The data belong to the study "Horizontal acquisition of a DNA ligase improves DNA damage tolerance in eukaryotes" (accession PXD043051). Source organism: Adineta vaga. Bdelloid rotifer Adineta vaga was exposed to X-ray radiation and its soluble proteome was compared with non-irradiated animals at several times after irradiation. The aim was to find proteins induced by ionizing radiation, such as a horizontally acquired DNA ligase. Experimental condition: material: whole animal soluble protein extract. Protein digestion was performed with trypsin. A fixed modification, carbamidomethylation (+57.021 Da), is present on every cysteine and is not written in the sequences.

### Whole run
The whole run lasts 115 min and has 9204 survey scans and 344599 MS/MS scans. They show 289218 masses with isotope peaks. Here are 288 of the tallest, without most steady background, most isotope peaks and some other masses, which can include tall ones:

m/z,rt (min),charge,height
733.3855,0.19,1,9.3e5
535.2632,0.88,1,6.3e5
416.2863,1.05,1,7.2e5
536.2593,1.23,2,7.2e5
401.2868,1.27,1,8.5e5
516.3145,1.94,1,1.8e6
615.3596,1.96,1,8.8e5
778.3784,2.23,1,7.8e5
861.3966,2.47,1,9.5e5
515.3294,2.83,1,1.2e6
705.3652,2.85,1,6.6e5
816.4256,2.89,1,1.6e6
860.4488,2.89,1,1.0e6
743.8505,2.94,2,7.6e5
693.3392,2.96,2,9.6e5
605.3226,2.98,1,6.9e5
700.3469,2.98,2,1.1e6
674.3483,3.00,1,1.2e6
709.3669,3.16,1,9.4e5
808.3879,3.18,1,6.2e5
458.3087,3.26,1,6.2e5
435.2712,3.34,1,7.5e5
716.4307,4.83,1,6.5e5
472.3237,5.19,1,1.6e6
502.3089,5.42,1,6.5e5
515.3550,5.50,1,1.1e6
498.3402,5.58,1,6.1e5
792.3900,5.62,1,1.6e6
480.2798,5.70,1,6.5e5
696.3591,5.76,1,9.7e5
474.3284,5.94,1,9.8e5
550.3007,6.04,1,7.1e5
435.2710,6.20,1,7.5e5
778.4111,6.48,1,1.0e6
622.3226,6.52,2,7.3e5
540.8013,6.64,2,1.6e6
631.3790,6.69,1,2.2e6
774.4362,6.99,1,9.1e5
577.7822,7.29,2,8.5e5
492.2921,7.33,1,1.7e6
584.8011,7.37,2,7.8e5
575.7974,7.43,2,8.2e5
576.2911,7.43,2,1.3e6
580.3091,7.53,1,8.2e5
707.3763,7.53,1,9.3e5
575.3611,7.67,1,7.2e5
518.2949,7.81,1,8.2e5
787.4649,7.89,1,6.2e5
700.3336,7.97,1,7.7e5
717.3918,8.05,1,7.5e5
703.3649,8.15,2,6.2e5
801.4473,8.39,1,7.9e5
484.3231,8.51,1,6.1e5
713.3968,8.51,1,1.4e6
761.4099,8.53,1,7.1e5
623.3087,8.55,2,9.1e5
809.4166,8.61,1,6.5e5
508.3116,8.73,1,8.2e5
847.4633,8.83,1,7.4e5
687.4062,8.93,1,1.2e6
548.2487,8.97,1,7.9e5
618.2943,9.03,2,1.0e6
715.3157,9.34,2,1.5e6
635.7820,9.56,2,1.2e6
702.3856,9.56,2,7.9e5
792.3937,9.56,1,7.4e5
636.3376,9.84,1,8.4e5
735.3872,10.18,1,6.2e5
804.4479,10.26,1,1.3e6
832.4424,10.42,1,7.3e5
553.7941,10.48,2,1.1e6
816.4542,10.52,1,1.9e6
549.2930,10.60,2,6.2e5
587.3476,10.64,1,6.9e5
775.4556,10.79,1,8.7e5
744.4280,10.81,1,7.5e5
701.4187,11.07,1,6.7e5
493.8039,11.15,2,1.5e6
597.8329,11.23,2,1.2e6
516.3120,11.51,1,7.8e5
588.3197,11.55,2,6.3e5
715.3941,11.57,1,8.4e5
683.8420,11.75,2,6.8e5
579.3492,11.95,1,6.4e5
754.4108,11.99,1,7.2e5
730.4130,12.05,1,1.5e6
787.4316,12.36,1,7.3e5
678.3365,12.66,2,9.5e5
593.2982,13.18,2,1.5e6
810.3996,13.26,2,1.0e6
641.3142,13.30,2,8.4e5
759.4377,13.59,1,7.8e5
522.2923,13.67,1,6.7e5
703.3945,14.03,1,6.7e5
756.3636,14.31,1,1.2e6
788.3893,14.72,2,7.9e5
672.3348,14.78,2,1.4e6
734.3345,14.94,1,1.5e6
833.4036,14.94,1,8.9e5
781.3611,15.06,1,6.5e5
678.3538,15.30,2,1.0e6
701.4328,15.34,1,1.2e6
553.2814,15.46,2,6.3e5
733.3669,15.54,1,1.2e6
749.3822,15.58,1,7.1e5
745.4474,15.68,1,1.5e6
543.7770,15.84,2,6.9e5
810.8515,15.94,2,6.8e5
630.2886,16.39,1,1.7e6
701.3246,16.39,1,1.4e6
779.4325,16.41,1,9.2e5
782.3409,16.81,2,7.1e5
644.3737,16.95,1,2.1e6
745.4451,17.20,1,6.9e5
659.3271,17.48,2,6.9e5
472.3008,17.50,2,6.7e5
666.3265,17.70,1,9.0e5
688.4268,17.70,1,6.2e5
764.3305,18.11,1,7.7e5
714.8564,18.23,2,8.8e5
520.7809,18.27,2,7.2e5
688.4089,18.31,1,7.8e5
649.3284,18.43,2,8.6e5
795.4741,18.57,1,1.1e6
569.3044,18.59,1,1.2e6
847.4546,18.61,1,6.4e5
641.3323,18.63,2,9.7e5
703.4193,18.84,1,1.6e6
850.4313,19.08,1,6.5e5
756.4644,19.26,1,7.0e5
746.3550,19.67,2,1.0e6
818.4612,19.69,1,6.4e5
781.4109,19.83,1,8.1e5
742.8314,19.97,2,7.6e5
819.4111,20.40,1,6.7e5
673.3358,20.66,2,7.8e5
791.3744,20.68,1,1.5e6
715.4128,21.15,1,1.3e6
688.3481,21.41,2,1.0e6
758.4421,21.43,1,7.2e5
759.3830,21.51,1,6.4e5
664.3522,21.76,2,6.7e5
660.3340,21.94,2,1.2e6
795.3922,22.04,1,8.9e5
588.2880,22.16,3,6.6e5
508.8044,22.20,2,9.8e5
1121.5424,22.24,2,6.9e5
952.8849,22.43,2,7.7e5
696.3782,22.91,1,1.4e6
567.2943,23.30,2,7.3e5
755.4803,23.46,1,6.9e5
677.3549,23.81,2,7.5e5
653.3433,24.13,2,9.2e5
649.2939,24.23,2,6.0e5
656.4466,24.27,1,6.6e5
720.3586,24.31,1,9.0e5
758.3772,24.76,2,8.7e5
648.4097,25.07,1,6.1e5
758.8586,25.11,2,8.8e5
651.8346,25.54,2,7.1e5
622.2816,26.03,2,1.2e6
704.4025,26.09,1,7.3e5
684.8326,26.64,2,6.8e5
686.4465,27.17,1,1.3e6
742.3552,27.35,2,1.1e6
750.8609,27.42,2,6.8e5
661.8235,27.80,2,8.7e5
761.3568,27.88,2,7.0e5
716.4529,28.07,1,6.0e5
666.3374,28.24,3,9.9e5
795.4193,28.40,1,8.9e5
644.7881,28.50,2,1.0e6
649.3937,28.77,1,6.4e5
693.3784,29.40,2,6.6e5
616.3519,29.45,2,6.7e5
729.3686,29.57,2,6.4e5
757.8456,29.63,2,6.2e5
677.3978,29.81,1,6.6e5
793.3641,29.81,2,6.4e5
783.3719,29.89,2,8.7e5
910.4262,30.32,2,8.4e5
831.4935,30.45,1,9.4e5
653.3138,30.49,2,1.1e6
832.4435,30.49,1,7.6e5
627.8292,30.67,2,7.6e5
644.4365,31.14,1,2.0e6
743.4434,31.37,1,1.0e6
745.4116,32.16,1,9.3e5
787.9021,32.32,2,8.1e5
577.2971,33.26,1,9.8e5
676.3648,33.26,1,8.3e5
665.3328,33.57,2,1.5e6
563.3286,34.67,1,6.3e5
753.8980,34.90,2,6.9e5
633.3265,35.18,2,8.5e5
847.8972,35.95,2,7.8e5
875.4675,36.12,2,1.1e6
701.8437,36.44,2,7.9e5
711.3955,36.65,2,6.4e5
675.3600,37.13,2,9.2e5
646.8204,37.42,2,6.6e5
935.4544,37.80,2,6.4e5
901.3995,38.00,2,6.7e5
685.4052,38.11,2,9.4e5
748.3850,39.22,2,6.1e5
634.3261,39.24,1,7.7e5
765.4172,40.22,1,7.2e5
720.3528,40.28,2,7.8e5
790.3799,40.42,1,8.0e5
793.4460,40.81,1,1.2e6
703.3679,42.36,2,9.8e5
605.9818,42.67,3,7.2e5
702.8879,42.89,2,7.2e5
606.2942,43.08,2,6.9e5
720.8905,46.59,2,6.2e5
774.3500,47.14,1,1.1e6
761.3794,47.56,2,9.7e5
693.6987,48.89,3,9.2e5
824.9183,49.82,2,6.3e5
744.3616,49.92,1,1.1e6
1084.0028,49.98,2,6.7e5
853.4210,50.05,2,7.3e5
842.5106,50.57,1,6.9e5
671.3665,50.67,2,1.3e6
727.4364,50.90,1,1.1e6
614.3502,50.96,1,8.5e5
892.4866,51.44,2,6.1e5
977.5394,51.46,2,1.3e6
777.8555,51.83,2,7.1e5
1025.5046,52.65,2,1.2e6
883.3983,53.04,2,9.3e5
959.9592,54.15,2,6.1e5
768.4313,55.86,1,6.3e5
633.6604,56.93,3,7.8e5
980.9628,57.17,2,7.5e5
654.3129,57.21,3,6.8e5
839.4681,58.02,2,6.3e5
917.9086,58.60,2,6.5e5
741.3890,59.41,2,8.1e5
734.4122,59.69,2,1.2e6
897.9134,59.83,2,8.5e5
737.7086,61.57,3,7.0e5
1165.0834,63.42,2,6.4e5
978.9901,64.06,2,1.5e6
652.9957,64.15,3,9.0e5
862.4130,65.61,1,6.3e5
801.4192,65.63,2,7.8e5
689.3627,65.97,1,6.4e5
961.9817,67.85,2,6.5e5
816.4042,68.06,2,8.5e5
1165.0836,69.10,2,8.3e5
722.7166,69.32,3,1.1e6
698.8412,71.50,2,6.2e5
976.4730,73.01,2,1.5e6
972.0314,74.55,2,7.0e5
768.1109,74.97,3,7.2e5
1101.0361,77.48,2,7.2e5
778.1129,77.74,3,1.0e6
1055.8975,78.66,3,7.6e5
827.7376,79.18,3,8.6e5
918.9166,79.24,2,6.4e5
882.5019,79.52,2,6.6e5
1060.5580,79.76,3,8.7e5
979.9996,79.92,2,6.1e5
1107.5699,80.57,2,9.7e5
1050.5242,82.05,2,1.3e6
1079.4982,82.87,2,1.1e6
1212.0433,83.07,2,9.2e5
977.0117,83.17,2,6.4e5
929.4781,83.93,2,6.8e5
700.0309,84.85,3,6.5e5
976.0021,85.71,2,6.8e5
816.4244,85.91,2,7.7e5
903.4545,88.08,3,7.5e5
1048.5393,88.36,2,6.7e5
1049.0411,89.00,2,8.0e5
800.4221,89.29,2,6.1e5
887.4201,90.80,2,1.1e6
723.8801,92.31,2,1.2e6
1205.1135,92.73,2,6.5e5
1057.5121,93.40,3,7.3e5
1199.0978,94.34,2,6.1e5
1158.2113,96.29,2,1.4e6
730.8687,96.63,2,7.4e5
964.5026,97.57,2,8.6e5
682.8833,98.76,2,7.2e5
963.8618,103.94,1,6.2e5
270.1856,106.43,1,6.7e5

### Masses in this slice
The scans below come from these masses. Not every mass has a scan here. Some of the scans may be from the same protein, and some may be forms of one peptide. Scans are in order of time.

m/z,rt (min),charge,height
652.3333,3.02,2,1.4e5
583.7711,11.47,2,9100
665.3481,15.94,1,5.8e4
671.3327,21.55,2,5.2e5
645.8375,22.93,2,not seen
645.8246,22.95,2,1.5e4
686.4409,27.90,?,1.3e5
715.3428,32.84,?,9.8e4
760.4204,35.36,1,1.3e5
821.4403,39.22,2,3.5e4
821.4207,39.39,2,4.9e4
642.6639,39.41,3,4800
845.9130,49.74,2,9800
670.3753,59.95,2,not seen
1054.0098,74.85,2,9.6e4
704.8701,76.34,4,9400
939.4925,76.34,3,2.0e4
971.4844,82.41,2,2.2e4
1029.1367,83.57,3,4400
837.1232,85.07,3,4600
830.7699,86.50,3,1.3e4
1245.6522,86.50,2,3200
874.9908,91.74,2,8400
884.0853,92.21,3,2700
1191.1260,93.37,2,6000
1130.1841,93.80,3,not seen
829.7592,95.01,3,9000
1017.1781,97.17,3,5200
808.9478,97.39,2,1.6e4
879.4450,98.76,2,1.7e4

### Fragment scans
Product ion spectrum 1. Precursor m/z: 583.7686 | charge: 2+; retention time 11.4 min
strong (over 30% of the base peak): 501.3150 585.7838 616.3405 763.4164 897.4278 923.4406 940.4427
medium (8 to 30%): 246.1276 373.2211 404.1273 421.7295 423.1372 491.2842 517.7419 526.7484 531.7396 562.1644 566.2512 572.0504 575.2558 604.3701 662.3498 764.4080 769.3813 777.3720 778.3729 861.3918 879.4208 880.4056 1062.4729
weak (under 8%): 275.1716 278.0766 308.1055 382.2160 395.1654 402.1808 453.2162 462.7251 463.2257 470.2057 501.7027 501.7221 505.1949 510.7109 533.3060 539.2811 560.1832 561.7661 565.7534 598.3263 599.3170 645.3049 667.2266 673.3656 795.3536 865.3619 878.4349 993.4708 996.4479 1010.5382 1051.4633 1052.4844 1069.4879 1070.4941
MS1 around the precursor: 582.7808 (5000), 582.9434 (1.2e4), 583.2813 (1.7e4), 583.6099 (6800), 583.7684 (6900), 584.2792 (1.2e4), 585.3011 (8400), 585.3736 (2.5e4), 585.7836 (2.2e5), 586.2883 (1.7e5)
Possible identities:
- NECFDPTRK (prob. 0.95)
Source protein: Protein-serine/threonine phosphatase (EDS130_LOCUS5323, A0A813TCS7, Adineta ricciae)
Labelled peaks:
- 501.32: y4
- 616.34: y5
- 763.42: y6
- 382.22: y6²⁺
- 923.44: y7
- 1052.48: y8
- 526.75: y8²⁺
- 404.13: b3
- 510.71: b8²⁺
- 598.33: y5-H2O
- 599.32: y5-NH3
- 453.22: y7-H2O²⁺
- 517.74: y8-H2O²⁺
- 501.70: b8-H2O²⁺
- 575.26: precursor-NH3²⁺
- 308.11: internal CF
- 423.14: internal CFD

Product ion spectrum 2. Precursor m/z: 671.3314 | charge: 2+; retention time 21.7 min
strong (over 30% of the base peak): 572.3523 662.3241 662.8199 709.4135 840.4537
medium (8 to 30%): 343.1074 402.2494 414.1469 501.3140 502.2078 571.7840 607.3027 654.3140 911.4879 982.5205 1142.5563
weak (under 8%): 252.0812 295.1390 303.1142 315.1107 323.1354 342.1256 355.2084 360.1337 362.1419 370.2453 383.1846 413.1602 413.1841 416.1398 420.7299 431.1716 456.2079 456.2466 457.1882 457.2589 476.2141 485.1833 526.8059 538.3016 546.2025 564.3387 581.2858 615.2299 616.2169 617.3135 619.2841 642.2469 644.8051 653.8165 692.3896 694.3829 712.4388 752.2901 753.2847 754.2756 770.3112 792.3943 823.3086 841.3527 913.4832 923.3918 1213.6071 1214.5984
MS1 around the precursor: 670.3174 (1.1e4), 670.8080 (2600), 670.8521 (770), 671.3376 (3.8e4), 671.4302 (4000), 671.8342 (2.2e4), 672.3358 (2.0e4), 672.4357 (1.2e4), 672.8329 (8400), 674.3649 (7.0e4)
Possible identities:
- QACAAMHAVNLR (prob. 0.99)
Source protein: Protein-serine/threonine phosphatase (EDS130_LOCUS5323, A0A813TCS7, Adineta ricciae)
Labelled peaks:
- 402.25: y3
- 501.31: y4
- 572.35: y5
- 709.41: y6
- 355.21: y6²⁺
- 840.45: y7
- 420.73: y7²⁺
- 911.49: y8
- 456.25: y8²⁺
- 982.52: y9
- 1142.56: y10
- 571.78: y10²⁺
- 1213.61: y11
- 607.30: y11²⁺
- 360.13: b3
- 431.17: b4
- 502.21: b5
- 770.31: b7
- 841.35: b8
- 692.39: y6-NH3
- 342.13: b3-H2O
- 343.11: b3-NH3
- 413.16: b4-H2O
- 414.15: b4-NH3
- 485.18: b5-NH3
- 615.23: b6-H2O
- 616.22: b6-NH3
- 752.29: b7-H2O
- 753.28: b7-NH3
- 923.39: b9-NH3
- 662.32: precursor-H2O²⁺
- 662.82: precursor-NH3²⁺
- 303.11: internal ACA

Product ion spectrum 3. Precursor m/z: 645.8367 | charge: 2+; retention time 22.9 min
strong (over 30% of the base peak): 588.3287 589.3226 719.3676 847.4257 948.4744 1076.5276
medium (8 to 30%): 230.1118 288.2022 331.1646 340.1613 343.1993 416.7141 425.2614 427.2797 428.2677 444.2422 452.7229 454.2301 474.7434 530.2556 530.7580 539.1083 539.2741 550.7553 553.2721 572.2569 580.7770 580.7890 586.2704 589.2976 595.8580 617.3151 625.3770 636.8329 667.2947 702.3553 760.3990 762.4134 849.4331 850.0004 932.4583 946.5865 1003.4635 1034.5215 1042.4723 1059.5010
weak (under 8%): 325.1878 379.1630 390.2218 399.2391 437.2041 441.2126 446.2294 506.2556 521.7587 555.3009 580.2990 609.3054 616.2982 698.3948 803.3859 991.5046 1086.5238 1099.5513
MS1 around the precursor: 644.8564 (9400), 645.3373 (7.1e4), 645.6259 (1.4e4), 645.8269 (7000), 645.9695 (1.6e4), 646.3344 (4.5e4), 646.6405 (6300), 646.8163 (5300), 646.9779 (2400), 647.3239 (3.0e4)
Possible identities:
- LTQTQMYHIR (prob. 0.99)
Source protein: Protein-serine/threonine phosphatase (EDS130_LOCUS5323, A0A813TCS7, Adineta ricciae)
Labelled peaks:
- 288.20: y2
- 425.26: y3
- 588.33: y4
- 719.37: y5
- 847.43: y6
- 948.47: y7
- 474.74: y7²⁺
- 1076.53: y8
- 589.30: y9²⁺
- 343.20: b3
- 444.24: b4
- 1003.46: b8
- 1059.50: y8-NH3
- 530.26: y8-NH3²⁺
- 580.30: y9-H2O²⁺
- 580.78: y9-NH3²⁺
- 325.19: b3-H2O
- 636.83: precursor-H2O²⁺
- 230.11: internal TQ
- 331.16: internal TQT

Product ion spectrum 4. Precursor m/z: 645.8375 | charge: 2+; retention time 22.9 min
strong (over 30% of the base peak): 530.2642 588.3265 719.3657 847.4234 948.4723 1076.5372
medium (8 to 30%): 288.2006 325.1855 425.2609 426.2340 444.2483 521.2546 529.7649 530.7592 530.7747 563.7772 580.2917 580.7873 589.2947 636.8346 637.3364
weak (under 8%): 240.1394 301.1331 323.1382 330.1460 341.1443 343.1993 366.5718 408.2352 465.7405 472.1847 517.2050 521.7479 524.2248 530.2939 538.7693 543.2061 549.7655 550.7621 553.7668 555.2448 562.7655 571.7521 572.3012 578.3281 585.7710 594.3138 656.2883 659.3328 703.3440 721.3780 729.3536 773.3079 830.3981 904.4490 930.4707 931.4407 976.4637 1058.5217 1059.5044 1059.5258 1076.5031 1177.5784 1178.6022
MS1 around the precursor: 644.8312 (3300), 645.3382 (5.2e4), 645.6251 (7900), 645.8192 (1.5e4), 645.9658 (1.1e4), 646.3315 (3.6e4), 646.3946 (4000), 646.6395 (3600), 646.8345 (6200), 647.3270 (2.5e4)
The same precursor as scan 3 and at about the same time. The peaks in common include scan 3's y2, y3, y4, y5, y6, y7, y8 and y9²⁺.
Possible identities:
- LTQTQMYHIR (prob. 0.99)
Source protein: Protein-serine/threonine phosphatase (EDS130_LOCUS5323, A0A813TCS7, Adineta ricciae)
Labelled peaks:
- 288.20: y2
- 425.26: y3
- 588.33: y4
- 719.37: y5
- 847.42: y6
- 948.47: y7
- 1076.54: y8
- 538.77: y8²⁺
- 1177.58: y9
- 589.29: y9²⁺
- 343.20: b3
- 444.25: b4
- 572.30: b5
- 703.34: b6
- 408.24: y3-NH3
- 830.40: y6-NH3
- 930.47: y7-H2O
- 931.44: y7-NH3
- 465.74: y7-H2O²⁺
- 1058.52: y8-H2O
- 1059.50: y8-NH3
- 529.76: y8-H2O²⁺
- 530.26: y8-NH3²⁺
- 580.29: y9-H2O²⁺
- 580.79: y9-NH3²⁺
- 325.19: b3-H2O
- 426.23: b4-H2O
- 549.77: b9-H2O²⁺
- 636.83: precursor-H2O²⁺
- 637.34: precursor-H2O²⁺+i
- 1059.53: y8-H2O+i

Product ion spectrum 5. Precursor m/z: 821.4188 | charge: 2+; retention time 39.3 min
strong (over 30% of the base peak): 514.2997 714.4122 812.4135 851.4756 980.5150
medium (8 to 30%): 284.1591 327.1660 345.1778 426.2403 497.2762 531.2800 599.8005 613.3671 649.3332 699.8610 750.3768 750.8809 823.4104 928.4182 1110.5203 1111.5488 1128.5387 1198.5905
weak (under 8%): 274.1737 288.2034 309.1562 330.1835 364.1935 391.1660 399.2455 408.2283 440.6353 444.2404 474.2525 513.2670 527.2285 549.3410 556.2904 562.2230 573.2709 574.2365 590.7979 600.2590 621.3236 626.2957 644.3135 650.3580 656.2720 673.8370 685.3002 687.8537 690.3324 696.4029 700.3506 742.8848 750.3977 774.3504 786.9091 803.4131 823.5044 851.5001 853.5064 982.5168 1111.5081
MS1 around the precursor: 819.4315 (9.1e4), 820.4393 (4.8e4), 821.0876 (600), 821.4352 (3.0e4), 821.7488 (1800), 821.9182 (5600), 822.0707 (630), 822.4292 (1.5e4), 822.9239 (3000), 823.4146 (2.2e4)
Possible identities:
- AATTVSMEHTVPELR (prob. 0.99)
Source protein: Protein-serine/threonine phosphatase (EDS130_LOCUS5323, A0A813TCS7, Adineta ricciae)
Labelled peaks:
- 288.20: y2
- 514.30: y4
- 613.37: y5
- 714.41: y6
- 851.48: y7
- 426.24: y7²⁺
- 980.52: y8
- 1111.55: y9
- 556.29: y9²⁺
- 1198.59: y10
- 599.80: y10²⁺
- 649.33: y11²⁺
- 699.86: y12²⁺
- 750.38: y13²⁺
- 345.18: b4
- 444.24: b5
- 531.28: b6
- 928.42: b9
- 1128.54: b11
- 497.28: y4-NH3
- 696.40: y6-H2O
- 590.80: y10-H2O²⁺
- 327.17: b4-H2O
- 513.27: b6-H2O
- 644.31: b7-H2O
- 1110.52: b11-H2O
- 812.41: precursor-H2O²⁺

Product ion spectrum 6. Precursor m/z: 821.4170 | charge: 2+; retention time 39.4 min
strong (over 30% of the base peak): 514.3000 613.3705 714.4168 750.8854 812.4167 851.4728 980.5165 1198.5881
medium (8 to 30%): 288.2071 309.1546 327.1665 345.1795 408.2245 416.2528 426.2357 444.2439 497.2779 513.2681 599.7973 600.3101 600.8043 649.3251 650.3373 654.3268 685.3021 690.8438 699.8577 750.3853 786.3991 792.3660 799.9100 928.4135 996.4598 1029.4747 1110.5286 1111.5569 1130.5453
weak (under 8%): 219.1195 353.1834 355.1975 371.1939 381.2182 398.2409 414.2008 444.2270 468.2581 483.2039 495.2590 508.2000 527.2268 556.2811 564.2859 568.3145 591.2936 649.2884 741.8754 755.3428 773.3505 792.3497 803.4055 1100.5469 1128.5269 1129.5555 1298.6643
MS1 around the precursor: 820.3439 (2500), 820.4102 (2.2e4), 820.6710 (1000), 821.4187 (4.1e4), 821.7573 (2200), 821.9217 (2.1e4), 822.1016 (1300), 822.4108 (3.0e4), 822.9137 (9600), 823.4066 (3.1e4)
Same precursor as scan 5 and at about the same time. Shared peaks include scan 5's y8, y9, y9²⁺, y10, y10²⁺, y11²⁺, y12²⁺ and y13²⁺.
Possible identities:
- AATTVSMEHTVPELR (prob. 0.99)
Source protein: Protein-serine/threonine phosphatase (EDS130_LOCUS5323, A0A813TCS7, Adineta ricciae)
Labelled peaks:
- 288.21: y2
- 514.30: y4
- 613.37: y5
- 714.42: y6
- 851.47: y7
- 426.24: y7²⁺
- 980.52: y8
- 1111.56: y9
- 556.28: y9²⁺
- 1198.59: y10
- 599.80: y10²⁺
- 649.33: y11²⁺
- 699.86: y12²⁺
- 750.39: y13²⁺
- 345.18: b4
- 444.24: b5
- 928.41: b9
- 1029.47: b10
- 1128.53: b11
- 497.28: y4-NH3
- 591.29: y10-NH3²⁺
- 690.84: y12-H2O²⁺
- 741.88: y13-NH3²⁺
- 327.17: b4-H2O
- 513.27: b6-H2O
- 773.35: b8-H2O
- 1110.53: b11-H2O
- 416.25: a5
- 1100.55: a11
- 812.42: precursor-H2O²⁺
- 750.89: y13²⁺+i

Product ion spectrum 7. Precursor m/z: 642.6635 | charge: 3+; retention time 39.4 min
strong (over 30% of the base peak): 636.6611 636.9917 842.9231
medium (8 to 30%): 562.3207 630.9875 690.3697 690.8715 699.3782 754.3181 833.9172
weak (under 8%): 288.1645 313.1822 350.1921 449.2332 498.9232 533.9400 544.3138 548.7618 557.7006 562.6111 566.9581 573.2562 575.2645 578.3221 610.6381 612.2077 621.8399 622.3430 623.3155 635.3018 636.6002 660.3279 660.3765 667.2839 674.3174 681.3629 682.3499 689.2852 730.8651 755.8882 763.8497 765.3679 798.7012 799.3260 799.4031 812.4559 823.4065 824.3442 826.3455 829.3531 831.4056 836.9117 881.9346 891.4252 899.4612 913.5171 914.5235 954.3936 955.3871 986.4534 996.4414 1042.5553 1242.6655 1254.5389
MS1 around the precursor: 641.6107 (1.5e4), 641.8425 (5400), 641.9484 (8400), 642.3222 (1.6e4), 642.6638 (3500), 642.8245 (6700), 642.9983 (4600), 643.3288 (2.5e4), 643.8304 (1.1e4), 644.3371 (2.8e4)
Possible identities:
- QLSSMHSLETLHLSNTK (prob. 0.99)
Source protein: Protein-serine/threonine phosphatase (EDS130_LOCUS5323, A0A813TCS7, Adineta ricciae)
Labelled peaks:
- 449.23: y4
- 562.32: y5
- 699.38: y6
- 350.19: y6²⁺
- 812.46: y7
- 913.52: y8
- 1042.56: y9
- 578.32: y10²⁺
- 1242.67: y11
- 621.84: y11²⁺
- 690.37: y12²⁺
- 755.89: y13²⁺
- 799.40: y14²⁺
- 842.92: y15²⁺
- 899.46: y16²⁺
- 544.31: y5-H2O
- 681.36: y6-H2O
- 682.35: y6-NH3
- 833.92: y15-H2O²⁺
- 667.28: b6-NH3
- 754.32: b7-NH3
- 996.44: b9-NH3
- 548.76: b10-H2O²⁺
- 674.32: b12-NH3²⁺
- 730.87: b13-NH3²⁺
- 831.41: b15-NH3²⁺
- 881.93: b16-NH3²⁺
- 636.66: precursor-H2O³⁺
- 636.99: precursor-NH3³⁺
- 622.34: y11²⁺+i
- 690.87: y12²⁺+i

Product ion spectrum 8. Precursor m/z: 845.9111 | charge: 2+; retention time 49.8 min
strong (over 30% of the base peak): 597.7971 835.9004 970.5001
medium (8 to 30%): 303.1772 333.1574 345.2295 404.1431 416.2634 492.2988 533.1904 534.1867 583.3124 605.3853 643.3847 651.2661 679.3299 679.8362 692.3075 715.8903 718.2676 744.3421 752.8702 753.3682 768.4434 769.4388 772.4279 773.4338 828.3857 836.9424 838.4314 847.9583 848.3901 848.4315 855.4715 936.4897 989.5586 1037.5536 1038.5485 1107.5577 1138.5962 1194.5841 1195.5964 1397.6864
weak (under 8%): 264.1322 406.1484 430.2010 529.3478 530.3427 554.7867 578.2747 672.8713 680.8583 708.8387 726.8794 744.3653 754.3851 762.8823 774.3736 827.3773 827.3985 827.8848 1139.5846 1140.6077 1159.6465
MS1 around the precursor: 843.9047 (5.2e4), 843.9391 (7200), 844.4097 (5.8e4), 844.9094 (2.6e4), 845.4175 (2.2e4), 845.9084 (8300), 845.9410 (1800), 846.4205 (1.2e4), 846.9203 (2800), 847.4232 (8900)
Possible identities:
- GQFYSHDSYLFVAR at M+1 (prob. 0.99)
Source protein: Protein-serine/threonine phosphatase (EDS130_LOCUS5323, A0A813TCS7, Adineta ricciae)
Labelled peaks:
- 345.23: y3
- 492.30: y4
- 605.39: y5
- 768.44: y6
- 855.47: y7
- 970.50: y8
- 1107.56: y9
- 1194.58: y10
- 597.80: y10²⁺
- 679.33: y11²⁺
- 752.87: y12²⁺
- 333.16: b3
- 838.43: y7-NH3
- 744.34: y12-NH3²⁺
- 679.84: y11²⁺+i
- 753.37: y12²⁺+i
- 1195.60: y10+i

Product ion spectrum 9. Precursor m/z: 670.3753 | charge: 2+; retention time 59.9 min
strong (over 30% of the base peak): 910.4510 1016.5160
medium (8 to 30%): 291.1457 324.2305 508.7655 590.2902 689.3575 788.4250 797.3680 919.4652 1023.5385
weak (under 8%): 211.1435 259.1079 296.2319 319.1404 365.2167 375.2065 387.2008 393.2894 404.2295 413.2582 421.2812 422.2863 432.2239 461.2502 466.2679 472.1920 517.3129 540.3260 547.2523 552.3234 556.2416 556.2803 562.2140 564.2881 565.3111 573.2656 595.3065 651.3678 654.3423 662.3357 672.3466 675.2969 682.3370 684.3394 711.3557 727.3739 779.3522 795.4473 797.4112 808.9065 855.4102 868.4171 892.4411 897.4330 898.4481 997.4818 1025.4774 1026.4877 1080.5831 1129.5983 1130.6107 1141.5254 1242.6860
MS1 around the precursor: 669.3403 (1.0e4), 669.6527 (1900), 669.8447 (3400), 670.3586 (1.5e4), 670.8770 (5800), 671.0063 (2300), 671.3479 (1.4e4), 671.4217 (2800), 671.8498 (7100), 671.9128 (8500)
Possible identities:
- PLIPMVVEQTGR (prob. 0.99)
Source protein: ATP-dependent Clp protease proteolytic subunit (OKA104_LOCUS33378, A0A819SEF6, Adineta steineri)
Labelled peaks:
- 461.25: y4
- 590.29: y5
- 689.36: y6
- 788.43: y7
- 919.47: y8
- 1016.52: y9
- 508.77: y9²⁺
- 1129.60: y10
- 565.31: y10²⁺
- 1242.69: y11
- 211.14: b2
- 324.23: b3
- 421.28: b4
- 552.32: b5
- 573.27: y5-NH3
- 296.23: a3
- 393.29: a4
- 556.28: internal PMVVE
- 684.34: internal PMVVEQ
- 1130.61: y10+i

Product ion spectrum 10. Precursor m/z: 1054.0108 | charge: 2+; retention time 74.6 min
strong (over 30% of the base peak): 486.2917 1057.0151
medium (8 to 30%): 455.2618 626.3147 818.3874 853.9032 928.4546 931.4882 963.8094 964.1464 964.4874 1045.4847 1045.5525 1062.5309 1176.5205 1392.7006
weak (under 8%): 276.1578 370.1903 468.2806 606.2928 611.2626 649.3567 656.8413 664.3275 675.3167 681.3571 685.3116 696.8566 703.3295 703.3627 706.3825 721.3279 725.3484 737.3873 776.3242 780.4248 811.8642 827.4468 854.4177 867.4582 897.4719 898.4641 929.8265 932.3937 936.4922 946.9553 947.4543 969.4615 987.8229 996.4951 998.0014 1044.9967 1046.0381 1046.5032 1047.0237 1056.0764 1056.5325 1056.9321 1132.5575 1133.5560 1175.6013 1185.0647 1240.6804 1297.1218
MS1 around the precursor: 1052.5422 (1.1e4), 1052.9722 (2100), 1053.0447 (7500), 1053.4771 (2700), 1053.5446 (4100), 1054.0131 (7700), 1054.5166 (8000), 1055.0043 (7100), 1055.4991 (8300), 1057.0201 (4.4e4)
Possible identities:
- DVSVCFSHLMPQGYPLEK (prob. 0.99)
Source protein: Protein-serine/threonine phosphatase (EDS130_LOCUS5323, A0A813TCS7, Adineta ricciae)
Labelled peaks:
- 276.16: y2
- 486.29: y4
- 649.36: y5
- 706.38: y6
- 931.49: y8
- 1062.53: y9
- 1175.60: y10
- 656.84: y11²⁺
- 853.90: y14²⁺
- 946.96: y16²⁺
- 996.50: y17²⁺
- 932.39: b8
- 1045.48: b9
- 1176.52: b10
- 468.28: y4-H2O
- 721.33: b13-NH3²⁺
- 1045.00: precursor-H2O²⁺
- 947.45: y16²⁺+i

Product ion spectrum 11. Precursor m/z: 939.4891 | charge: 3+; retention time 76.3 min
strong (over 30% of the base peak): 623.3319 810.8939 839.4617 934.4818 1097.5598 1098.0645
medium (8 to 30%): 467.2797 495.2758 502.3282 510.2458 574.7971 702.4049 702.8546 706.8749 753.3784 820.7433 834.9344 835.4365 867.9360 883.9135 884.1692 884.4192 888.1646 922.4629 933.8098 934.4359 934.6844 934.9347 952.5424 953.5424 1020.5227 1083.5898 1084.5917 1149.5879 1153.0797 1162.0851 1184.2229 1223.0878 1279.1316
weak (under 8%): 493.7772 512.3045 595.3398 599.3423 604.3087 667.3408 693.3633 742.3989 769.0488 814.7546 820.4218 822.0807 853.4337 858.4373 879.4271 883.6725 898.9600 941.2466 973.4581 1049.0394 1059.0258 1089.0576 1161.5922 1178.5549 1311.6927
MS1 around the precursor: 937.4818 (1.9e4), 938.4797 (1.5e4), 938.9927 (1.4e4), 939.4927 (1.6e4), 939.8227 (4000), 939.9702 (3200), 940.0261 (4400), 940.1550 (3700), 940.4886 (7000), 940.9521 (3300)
Possible identities:
- IMVHQPSGGIQGQATDIMIHAEEIIK (prob. 0.90)
Source protein: ATP-dependent Clp protease proteolytic subunit (OKA104_LOCUS33378, A0A819SEF6, Adineta steineri)
Labelled peaks:
- 502.33: y4
- 702.40: y6
- 839.46: y7
- 952.54: y8
- 1083.59: y9
- 1311.69: y11
- 706.87: y12²⁺
- 742.40: y13²⁺
- 834.93: y15²⁺
- 898.96: y16²⁺
- 1020.52: b10
- 574.80: b11²⁺
- 667.34: b13²⁺
- 702.85: b14²⁺
- 753.38: b15²⁺
- 810.89: b16²⁺
- 1279.13: b24²⁺
- 858.44: b17-H2O²⁺
- 1049.04: b20-H2O²⁺
- 933.81: precursor-NH3³⁺
- 495.28: internal IMIH
- 835.44: y15²⁺+i
- 1084.59: y9+i

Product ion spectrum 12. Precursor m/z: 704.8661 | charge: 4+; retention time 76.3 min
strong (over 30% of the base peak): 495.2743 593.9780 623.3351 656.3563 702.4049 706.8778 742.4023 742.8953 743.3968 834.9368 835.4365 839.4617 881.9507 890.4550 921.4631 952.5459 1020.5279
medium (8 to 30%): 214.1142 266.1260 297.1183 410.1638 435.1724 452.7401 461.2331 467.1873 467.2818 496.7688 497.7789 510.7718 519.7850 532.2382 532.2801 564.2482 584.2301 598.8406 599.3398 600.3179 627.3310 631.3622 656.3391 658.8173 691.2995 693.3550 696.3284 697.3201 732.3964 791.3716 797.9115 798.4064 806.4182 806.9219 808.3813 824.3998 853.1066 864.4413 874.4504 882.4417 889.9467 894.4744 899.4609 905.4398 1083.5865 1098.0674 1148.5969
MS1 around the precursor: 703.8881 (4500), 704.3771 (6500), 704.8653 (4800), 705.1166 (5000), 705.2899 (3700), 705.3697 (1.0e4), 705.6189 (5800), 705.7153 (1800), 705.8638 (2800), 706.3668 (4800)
Same neutral mass as scan 11, at another charge and at about the same time. The peaks in common include that scan's b10, y6, y7, y8, y9, y12²⁺, y13²⁺ and y15²⁺.
Possible identities:
- IMVHQPSGGIQGQATDIMIHAEEIIK (prob. 0.99)
Source protein: ATP-dependent Clp protease proteolytic subunit (OKA104_LOCUS33378, A0A819SEF6, Adineta steineri)
Labelled peaks:
- 631.36: y5
- 702.40: y6
- 839.46: y7
- 952.55: y8
- 1083.59: y9
- 598.84: y10²⁺
- 656.36: y11²⁺
- 706.88: y12²⁺
- 742.40: y13²⁺
- 495.27: y13³⁺
- 806.42: y14²⁺
- 834.94: y15²⁺
- 656.34: y18³⁺
- 1020.53: b10
- 510.77: b10²⁺
- 1148.60: b11
- 797.91: y14-NH3²⁺
- 889.95: y16-H2O²⁺
- 890.46: y16-NH3²⁺
- 658.82: b13-NH3²⁺
- 266.13: internal HQ
- 467.19: internal HAEE
- 798.41: y14-NH3²⁺+i
- 806.92: y14²⁺+i
- 835.44: y15²⁺+i

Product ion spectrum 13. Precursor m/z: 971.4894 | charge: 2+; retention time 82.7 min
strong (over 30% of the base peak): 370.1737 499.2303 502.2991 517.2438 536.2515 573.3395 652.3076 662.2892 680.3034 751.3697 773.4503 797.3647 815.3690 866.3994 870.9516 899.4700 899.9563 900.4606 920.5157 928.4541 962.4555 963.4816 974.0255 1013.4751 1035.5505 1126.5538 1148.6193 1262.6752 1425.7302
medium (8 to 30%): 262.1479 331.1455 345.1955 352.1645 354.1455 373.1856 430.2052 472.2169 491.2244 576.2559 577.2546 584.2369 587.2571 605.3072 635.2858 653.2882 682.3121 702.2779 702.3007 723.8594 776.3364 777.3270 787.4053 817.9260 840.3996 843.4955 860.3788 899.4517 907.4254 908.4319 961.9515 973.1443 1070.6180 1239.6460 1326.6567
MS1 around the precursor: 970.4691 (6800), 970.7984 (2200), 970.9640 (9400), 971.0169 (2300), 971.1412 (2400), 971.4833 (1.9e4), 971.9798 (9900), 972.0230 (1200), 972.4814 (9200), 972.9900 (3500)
Possible identities:
- GSGPAFYNIDFSLANQLK (prob. 0.99)
Source protein: Protein-serine/threonine phosphatase (EDS130_LOCUS5323, A0A813TCS7, Adineta ricciae)
Labelled peaks:
- 502.30: y4
- 573.34: y5
- 773.45: y7
- 920.52: y8
- 1035.55: y9
- 1148.62: y10
- 1262.68: y11
- 1425.73: y12
- 870.95: y15²⁺
- 899.47: y16²⁺
- 370.17: b5
- 517.24: b6
- 680.30: b7
- 907.43: b9
- 352.16: b5-H2O
- 499.23: b6-H2O
- 662.29: b7-H2O
- 776.34: b8-H2O
- 777.33: b8-NH3
- 652.31: a7
- 373.19: internal GPAF
- 908.43: b9+i

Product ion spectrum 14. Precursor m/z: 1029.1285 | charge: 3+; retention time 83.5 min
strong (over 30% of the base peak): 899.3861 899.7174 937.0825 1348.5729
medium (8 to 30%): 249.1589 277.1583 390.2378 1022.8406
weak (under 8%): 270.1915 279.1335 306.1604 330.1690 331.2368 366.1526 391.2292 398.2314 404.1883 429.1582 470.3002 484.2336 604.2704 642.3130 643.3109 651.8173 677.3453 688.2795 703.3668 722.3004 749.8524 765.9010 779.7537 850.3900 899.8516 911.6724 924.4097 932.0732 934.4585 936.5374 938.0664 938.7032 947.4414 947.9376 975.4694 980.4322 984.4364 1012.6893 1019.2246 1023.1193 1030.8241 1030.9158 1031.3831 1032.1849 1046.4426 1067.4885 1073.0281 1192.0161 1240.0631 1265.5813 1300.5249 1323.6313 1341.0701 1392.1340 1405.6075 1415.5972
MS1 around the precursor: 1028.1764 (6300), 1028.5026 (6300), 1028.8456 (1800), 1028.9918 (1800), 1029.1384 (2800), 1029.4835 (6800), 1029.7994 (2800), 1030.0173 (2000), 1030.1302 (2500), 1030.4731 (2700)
Possible identities:
- YLLPSEDENMDISELEDEIKDSDTER (prob. 0.90)
Source protein: a variant or close relative of Protein-serine/threonine phosphatase (EDS130_LOCUS5323, A0A813TCS7, Adineta ricciae)
Labelled peaks:
- 722.30: y6
- 850.39: y7
- 604.27: y10²⁺
- 1192.02: y20²⁺
- 1348.57: y23²⁺
- 899.39: y23³⁺
- 937.08: y24³⁺
- 277.16: b2
- 390.24: b3
- 703.37: b6
- 947.44: b8
- 1240.06: b21²⁺
- 1341.07: b23²⁺
- 249.16: a2
- 1023.12: precursor-H2O³⁺
- 330.17: internal ISE
- 899.72: y23³⁺+i

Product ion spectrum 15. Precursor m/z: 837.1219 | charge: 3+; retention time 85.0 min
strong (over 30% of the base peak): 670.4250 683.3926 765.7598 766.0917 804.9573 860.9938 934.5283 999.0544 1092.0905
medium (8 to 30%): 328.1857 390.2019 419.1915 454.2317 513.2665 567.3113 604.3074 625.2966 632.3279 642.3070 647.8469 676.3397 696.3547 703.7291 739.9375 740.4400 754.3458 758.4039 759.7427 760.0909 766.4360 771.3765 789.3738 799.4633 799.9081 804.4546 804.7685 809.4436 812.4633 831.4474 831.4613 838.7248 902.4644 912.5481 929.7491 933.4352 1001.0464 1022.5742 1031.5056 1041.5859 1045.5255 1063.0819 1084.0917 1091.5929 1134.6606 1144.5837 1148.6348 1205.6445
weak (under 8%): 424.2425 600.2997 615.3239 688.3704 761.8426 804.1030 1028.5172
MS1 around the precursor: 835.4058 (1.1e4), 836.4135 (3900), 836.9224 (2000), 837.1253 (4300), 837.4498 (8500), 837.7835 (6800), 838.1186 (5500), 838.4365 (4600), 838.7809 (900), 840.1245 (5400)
Possible identities:
- VDLGQEFIELPQVELEPGGALKK (prob. 0.99)
Source protein: Protein-serine/threonine phosphatase (EDS130_LOCUS5323, A0A813TCS7, Adineta ricciae)
Labelled peaks:
- 670.43: y7
- 799.46: y8
- 912.55: y9
- 1041.59: y10
- 683.39: y13²⁺
- 739.94: y14²⁺
- 804.45: y15²⁺
- 860.99: y16²⁺
- 934.53: y17²⁺
- 999.05: y18²⁺
- 1063.08: y19²⁺
- 1091.59: y20²⁺
- 765.76: y21³⁺
- 1205.64: y22²⁺
- 804.10: y22³⁺
- 328.19: b3
- 513.27: b5
- 642.31: b6
- 789.37: b7
- 902.46: b8
- 1031.51: b9
- 1144.58: b10
- 771.38: b7-H2O
- 831.45: precursor-NH3³⁺
- 390.20: internal EFI
- 454.23: internal PQVE
- 567.31: internal PQVEL
- 696.35: internal PQVELE
- 740.44: y14²⁺+i
- 766.09: y21³⁺+i
- 1092.09: y20²⁺+i

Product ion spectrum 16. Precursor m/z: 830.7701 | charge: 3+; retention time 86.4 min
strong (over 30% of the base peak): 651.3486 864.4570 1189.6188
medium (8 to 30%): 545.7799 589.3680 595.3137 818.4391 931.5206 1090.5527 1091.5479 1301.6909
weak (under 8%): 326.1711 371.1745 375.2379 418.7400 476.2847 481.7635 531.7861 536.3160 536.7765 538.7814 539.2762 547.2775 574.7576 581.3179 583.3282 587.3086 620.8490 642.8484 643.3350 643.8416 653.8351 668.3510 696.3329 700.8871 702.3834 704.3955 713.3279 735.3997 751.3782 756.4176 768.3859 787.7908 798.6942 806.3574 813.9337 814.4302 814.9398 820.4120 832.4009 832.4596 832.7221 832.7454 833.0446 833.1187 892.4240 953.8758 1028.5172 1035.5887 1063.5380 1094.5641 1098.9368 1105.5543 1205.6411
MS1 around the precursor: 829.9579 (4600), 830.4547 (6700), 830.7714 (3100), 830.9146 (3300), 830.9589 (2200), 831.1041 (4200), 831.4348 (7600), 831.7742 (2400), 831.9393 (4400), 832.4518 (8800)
Possible identities:
- LSLAHNDLPEVPLCLNDLTSLR (prob. 0.99)
Source protein: Protein-serine/threonine phosphatase (EDS130_LOCUS5323, A0A813TCS7, Adineta ricciae)
Labelled peaks:
- 375.24: y3
- 476.28: y4
- 589.37: y5
- 704.40: y6
- 818.44: y7
- 931.52: y8
- 1091.55: y9
- 1301.69: y11
- 651.35: y11²⁺
- 700.89: y12²⁺
- 813.93: y14²⁺
- 751.38: b7
- 864.46: b8
- 1090.55: b10
- 545.78: b10²⁺
- 1189.62: b11
- 595.31: b11²⁺
- 643.84: b12²⁺
- 536.78: b10-H2O²⁺
- 326.17: internal DLP
- 371.17: internal PLC
- 713.33: internal PLCLND
- 814.43: y14²⁺+i

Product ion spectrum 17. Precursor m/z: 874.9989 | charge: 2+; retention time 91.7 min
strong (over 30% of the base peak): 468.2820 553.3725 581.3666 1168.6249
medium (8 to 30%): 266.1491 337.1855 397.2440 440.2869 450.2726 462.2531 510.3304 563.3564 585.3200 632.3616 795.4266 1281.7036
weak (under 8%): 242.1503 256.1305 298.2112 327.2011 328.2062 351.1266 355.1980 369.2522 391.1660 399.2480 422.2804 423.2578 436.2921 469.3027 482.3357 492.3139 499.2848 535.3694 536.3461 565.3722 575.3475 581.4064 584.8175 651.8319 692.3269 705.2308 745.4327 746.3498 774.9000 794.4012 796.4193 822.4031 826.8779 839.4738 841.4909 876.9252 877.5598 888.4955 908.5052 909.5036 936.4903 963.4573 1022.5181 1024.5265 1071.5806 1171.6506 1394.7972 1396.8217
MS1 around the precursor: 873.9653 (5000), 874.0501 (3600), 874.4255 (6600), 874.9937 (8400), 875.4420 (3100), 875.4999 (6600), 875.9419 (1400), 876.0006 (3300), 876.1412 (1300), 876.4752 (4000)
Possible identities:
- APSVLLPYIYGLDLSK (prob. 0.99)
Source protein: Protein-serine/threonine phosphatase (EDS130_LOCUS5323, A0A813TCS7, Adineta ricciae)
Labelled peaks:
- 462.25: y4
- 575.35: y5
- 632.36: y6
- 795.43: y7
- 908.51: y8
- 1071.58: y9
- 1168.62: y10
- 584.82: y10²⁺
- 1281.70: y11
- 1394.80: y12
- 839.47: y15²⁺
- 256.13: b3
- 355.20: b4
- 468.28: b5
- 581.37: b6
- 841.49: b8
- 337.19: b4-H2O
- 450.27: b5-H2O
- 563.36: b6-H2O
- 327.20: a4
- 440.29: a5
- 553.37: a6
- 397.24: internal PSVL
- 510.33: internal PSVLL
- 909.50: y8+i

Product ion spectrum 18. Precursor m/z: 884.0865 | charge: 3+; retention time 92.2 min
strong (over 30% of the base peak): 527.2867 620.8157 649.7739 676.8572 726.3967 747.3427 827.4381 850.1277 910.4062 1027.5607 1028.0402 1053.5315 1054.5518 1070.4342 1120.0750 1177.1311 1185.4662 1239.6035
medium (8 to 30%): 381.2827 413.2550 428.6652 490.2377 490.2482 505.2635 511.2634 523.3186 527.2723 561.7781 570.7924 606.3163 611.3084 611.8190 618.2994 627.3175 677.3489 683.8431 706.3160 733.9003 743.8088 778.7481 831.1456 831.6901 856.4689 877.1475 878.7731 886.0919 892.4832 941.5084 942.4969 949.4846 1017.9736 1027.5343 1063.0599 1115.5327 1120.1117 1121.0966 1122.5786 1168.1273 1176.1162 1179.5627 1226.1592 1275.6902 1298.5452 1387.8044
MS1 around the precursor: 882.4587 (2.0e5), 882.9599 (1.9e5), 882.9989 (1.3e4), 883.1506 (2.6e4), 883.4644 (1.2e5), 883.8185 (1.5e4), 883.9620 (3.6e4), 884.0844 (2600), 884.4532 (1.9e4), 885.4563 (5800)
Possible identities:
- YNIHVVTPEWLIDCYEQWER (prob. 0.99)
Source protein: Protein-serine/threonine phosphatase (EDS130_LOCUS5323, A0A813TCS7, Adineta ricciae)
Labelled peaks:
- 490.24: y3
- 618.30: y4
- 747.34: y5
- 910.41: y6
- 1070.43: y7
- 1185.47: y8
- 1298.55: y9
- 649.77: y9²⁺
- 706.32: y10²⁺
- 627.32: b5
- 726.40: b6
- 827.44: b7
- 1053.53: b9
- 527.27: b9²⁺
- 1239.60: b10
- 676.86: b11²⁺
- 611.31: b10-H2O²⁺
- 413.26: internal WLI

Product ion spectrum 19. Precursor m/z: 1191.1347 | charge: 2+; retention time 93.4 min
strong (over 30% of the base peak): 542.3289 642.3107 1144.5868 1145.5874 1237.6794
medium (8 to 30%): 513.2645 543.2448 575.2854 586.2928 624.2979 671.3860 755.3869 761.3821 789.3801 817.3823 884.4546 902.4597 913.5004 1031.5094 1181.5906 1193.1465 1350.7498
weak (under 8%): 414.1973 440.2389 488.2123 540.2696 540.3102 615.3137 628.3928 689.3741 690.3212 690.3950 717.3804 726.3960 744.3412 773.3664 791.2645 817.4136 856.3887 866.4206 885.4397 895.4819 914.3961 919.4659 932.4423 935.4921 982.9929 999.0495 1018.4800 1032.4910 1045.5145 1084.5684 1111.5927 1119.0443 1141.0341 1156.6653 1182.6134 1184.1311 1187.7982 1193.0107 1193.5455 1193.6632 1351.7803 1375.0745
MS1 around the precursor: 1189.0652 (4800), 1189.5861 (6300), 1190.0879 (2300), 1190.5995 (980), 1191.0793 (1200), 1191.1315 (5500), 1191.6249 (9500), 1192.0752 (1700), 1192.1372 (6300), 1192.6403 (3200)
Relative to scan 15, the neutral mass is about 128.09 Da lighter. Recurring here: that scan's b5, b6, b7, b8, b9 and b10. Moved by the same mass, divided by the ion's charge: that scan's y7 to 542.33 (y6 here), y10 to 913.50 (y9 here), y19²⁺ to 999.05 (y18²⁺ here).
Possible identities:
- VDLGQEFIELPQVELEPGGALK (prob. 0.90)
Source protein: Protein-serine/threonine phosphatase (EDS130_LOCUS5323, A0A813TCS7, Adineta ricciae)
Labelled peaks:
- 542.33: y6
- 913.50: y9
- 1237.68: y12
- 1350.75: y13
- 999.05: y18²⁺
- 513.26: b5
- 642.31: b6
- 789.38: b7
- 902.46: b8
- 1031.51: b9
- 1144.59: b10
- 895.48: y9-H2O
- 624.30: b6-H2O
- 884.45: b8-H2O
- 885.44: b8-NH3
- 761.38: a7
- 1182.61: precursor-NH3²⁺
- 414.20: internal DLGQ
- 1145.59: b10+i

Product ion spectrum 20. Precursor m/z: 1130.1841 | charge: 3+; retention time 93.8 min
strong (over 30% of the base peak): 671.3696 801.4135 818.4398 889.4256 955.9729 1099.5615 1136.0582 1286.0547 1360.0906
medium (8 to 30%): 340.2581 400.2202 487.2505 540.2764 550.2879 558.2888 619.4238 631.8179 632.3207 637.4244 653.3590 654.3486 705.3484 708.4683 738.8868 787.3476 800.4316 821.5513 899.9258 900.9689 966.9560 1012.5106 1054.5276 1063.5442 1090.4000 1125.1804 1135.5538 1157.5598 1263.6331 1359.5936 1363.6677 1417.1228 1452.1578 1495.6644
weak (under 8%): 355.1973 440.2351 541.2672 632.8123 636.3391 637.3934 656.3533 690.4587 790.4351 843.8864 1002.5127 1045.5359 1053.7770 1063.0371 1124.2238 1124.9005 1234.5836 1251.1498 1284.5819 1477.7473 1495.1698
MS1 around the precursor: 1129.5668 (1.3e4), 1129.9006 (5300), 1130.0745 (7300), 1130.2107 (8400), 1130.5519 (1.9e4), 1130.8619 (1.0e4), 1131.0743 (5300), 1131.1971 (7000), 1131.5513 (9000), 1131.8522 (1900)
Possible identities:
- TANLSALFPCGDSMVCIIDDREDVWNYAR (prob. 0.60)
Source protein: a variant or close relative of Protein-serine/threonine phosphatase (EDS130_LOCUS5323, A0A813TCS7, Adineta ricciae), if the peptide is right
Labelled peaks:
- 1286.05: y21²⁺
- 1359.59: y22²⁺
- 1495.17: y25²⁺
- 400.22: b4
- 487.25: b5
- 558.29: b6
- 671.37: b7
- 818.44: b8
- 540.28: b6-H2O
- 541.27: b6-NH3
- 653.36: b7-H2O
- 654.35: b7-NH3
- 800.43: b8-H2O
- 801.41: b8-NH3
- 1360.09: y22²⁺+i
- 1495.66: y25²⁺+i

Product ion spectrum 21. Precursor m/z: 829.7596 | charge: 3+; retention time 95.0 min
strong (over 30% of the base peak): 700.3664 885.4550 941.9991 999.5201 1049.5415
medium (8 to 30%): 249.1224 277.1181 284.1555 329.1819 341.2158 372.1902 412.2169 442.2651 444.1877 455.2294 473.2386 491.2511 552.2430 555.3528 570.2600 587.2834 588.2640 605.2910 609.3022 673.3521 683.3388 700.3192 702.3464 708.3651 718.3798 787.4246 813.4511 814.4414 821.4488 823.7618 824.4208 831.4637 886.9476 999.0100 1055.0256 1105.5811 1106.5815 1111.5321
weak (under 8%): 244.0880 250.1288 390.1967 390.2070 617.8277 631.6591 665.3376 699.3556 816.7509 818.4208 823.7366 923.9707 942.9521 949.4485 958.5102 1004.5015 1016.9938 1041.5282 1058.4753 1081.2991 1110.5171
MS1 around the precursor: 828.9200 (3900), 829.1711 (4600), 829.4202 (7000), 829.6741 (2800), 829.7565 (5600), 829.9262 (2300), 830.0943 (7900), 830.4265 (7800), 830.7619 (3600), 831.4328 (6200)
Possible identities:
- EFLTNLLPYYQFHIVTFGER (prob. 0.99)
Source protein: Protein-serine/threonine phosphatase (EDS130_LOCUS5323, A0A813TCS7, Adineta ricciae)
Labelled peaks:
- 609.30: y5
- 708.37: y6
- 821.45: y7
- 958.51: y8
- 1105.58: y9
- 885.46: y14²⁺
- 942.00: y15²⁺
- 999.01: y16²⁺
- 1049.54: y17²⁺
- 277.12: b2
- 390.21: b3
- 491.25: b4
- 605.29: b5
- 718.38: b6
- 831.46: b7
- 372.19: b3-H2O
- 473.24: b4-H2O
- 587.28: b5-H2O
- 588.26: b5-NH3
- 700.37: b6-H2O
- 813.45: b7-H2O
- 814.44: b7-NH3
- 249.12: a2
- 823.76: precursor-H2O³⁺
- 329.18: internal LTN
- 341.22: internal NLL
- 442.27: internal LTNL
- 552.24: internal PYYQ

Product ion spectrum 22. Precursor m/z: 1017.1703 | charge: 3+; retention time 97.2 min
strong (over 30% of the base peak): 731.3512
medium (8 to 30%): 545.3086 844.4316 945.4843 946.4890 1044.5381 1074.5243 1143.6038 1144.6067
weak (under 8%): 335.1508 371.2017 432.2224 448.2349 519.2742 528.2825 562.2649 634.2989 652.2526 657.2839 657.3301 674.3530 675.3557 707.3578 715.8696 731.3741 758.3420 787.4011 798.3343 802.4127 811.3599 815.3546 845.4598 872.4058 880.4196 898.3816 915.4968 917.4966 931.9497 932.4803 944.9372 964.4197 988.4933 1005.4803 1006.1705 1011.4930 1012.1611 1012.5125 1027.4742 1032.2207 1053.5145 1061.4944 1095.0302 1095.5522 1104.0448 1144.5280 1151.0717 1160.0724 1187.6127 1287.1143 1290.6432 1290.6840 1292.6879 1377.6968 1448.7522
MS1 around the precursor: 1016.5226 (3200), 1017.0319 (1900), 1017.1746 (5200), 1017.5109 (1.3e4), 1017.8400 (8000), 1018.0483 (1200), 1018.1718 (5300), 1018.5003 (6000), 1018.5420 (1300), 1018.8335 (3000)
Possible identities:
- GIFNLEQLEVFSAADNNLETIPDALCR (prob. 0.99)
Source protein: Protein-serine/threonine phosphatase (EDS130_LOCUS5323, A0A813TCS7, Adineta ricciae)
Labelled peaks:
- 335.15: y2
- 448.23: y3
- 519.27: y4
- 634.30: y5
- 731.35: y6
- 844.43: y7
- 945.48: y8
- 1074.52: y9
- 1187.61: y10
- 880.42: y16²⁺
- 432.22: b4
- 545.31: b5
- 674.35: b6
- 802.41: b7
- 915.50: b8
- 1044.54: b9
- 1143.60: b10
- 1290.68: b11
- 1377.70: b12
- 1448.75: b13
- 528.28: b5-NH3
- 657.33: b6-NH3
- 1011.49: precursor-NH3³⁺
- 1144.61: b10+i

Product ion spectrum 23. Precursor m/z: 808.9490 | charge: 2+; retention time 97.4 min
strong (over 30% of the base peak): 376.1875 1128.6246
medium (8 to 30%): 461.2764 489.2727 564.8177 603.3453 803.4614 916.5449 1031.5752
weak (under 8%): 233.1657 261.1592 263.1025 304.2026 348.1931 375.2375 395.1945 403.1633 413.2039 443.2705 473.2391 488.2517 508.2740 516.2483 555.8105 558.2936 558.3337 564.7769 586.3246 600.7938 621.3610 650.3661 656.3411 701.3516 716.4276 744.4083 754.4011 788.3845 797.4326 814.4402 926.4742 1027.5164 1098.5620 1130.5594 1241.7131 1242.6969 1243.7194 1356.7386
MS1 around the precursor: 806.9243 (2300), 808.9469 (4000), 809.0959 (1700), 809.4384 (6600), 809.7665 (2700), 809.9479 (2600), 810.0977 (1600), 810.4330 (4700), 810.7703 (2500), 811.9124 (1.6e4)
Possible identities:
- LFDIPDLSILDLSR (prob. 0.99)
Source protein: Protein-serine/threonine phosphatase (EDS130_LOCUS5323, A0A813TCS7, Adineta ricciae)
Labelled peaks:
- 375.24: y3
- 603.35: y5
- 716.43: y6
- 803.46: y7
- 916.54: y8
- 1031.58: y9
- 1128.62: y10
- 564.82: y10²⁺
- 1241.71: y11
- 621.36: y11²⁺
- 1356.74: y12
- 261.16: b2
- 376.19: b3
- 489.27: b4
- 586.32: b5
- 701.35: b6
- 814.44: b7
- 473.24: y4-NH3
- 555.81: y10-H2O²⁺
- 233.17: a2
- 348.19: a3
- 461.28: a4
- 558.33: a5
- 263.10: internal FD
- 413.20: internal PDLS

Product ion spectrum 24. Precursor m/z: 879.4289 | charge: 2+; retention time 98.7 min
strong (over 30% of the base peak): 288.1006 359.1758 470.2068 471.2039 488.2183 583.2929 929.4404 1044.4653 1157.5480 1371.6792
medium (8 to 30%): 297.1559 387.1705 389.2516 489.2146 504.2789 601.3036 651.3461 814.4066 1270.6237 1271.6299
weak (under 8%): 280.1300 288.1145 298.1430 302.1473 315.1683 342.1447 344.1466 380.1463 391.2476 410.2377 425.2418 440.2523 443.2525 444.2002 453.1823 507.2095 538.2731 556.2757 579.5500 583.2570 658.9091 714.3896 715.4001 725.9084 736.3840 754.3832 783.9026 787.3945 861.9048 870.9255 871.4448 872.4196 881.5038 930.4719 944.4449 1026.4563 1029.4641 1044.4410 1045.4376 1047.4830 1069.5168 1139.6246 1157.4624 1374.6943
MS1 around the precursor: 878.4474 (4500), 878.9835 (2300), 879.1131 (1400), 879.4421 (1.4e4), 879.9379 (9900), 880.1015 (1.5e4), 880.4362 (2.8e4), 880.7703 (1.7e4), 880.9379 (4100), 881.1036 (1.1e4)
Possible identities:
- [Acetyl]-M[Oxidation]NIAILDDYFDTIR (prob. 0.99)
Source protein: 3-phosphoglycerate dehydrogenase (EDS130_LOCUS34635, A0A815IZZ3, Adineta ricciae)
Labelled peaks:
- 389.25: y3
- 504.28: y4
- 651.35: y5
- 814.41: y6
- 929.44: y7
- 1044.47: y8
- 1157.55: y9
- 1270.62: y10
- 488.22: b4
- 601.30: b5
- 714.39: b6
- 944.44: b8
- 1026.46: y8-H2O
- 470.21: b4-H2O
- 583.29: b5-H2O
- 344.15: internal LDD
- 507.21: internal LDDY
- 1271.63: y10+i

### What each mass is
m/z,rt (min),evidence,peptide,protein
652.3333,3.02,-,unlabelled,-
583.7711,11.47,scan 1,NECFDPTRK,Protein-serine/threonine phosphatase (A0A813TCS7)
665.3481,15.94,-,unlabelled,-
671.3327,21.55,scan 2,QACAAMHAVNLR,Protein-serine/threonine phosphatase (A0A813TCS7)
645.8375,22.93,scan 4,LTQTQMYHIR,Protein-serine/threonine phosphatase (A0A813TCS7)
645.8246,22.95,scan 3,LTQTQMYHIR,Protein-serine/threonine phosphatase (A0A813TCS7)
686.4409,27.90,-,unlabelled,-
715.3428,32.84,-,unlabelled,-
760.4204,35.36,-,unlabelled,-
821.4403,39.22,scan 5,AATTVSMEHTVPELR,Protein-serine/threonine phosphatase (A0A813TCS7)
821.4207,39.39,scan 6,AATTVSMEHTVPELR,Protein-serine/threonine phosphatase (A0A813TCS7)
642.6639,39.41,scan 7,QLSSMHSLETLHLSNTK,Protein-serine/threonine phosphatase (A0A813TCS7)
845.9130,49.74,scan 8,GQFYSHDSYLFVAR at M+1,Protein-serine/threonine phosphatase (A0A813TCS7)
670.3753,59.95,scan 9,PLIPMVVEQTGR,ATP-dependent Clp protease proteolytic subunit (A0A819SEF6)
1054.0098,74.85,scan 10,DVSVCFSHLMPQGYPLEK,Protein-serine/threonine phosphatase (A0A813TCS7)
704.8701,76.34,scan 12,IMVHQPSGGIQGQATDIMIHAEEIIK,ATP-dependent Clp protease proteolytic subunit (A0A819SEF6)
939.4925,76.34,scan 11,IMVHQPSGGIQGQATDIMIHAEEIIK,ATP-dependent Clp protease proteolytic subunit (A0A819SEF6)
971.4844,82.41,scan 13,GSGPAFYNIDFSLANQLK,Protein-serine/threonine phosphatase (A0A813TCS7)
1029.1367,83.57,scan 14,YLLPSEDENMDISELEDEIKDSDTER,a variant or close relative of Protein-serine/threonine phosphatase (A0A813TCS7)
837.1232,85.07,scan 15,VDLGQEFIELPQVELEPGGALKK,Protein-serine/threonine phosphatase (A0A813TCS7)
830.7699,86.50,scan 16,LSLAHNDLPEVPLCLNDLTSLR,Protein-serine/threonine phosphatase (A0A813TCS7)
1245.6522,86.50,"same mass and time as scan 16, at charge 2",LSLAHNDLPEVPLCLNDLTSLR,Protein-serine/threonine phosphatase (A0A813TCS7)
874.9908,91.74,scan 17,APSVLLPYIYGLDLSK,Protein-serine/threonine phosphatase (A0A813TCS7)
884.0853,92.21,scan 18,YNIHVVTPEWLIDCYEQWER,Protein-serine/threonine phosphatase (A0A813TCS7)
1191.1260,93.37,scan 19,VDLGQEFIELPQVELEPGGALK,Protein-serine/threonine phosphatase (A0A813TCS7)
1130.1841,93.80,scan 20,TANLSALFPCGDSMVCIIDDREDVWNYAR (uncertain),"a variant or close relative of Protein-serine/threonine phosphatase (A0A813TCS7), if the peptide is right"
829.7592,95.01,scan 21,EFLTNLLPYYQFHIVTFGER,Protein-serine/threonine phosphatase (A0A813TCS7)
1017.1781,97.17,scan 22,GIFNLEQLEVFSAADNNLETIPDALCR,Protein-serine/threonine phosphatase (A0A813TCS7)
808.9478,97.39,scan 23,LFDIPDLSILDLSR,Protein-serine/threonine phosphatase (A0A813TCS7)
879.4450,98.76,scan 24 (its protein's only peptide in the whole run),[Acetyl]-M[Oxidation]NIAILDDYFDTIR,3-phosphoglycerate dehydrogenase (A0A815IZZ3) (rests on one peptide)

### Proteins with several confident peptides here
- Scans 1, 2, 3, 4, 5, 6, 7, 8, 10, 13, 14, 15, 16, 17, 18, 19, 21, 22 and 23: 17 peptides of Protein-serine/threonine phosphatase (EDS130_LOCUS5323, A0A813TCS7, Adineta ricciae) or of its close relatives. Scan 20 may belong here too.
- Scans 9, 11 and 12: 2 peptides of ATP-dependent Clp protease proteolytic subunit (OKA104_LOCUS33378, A0A819SEF6, Adineta steineri). These scans cover residues 11-22 and 129-154 of its 218 residues.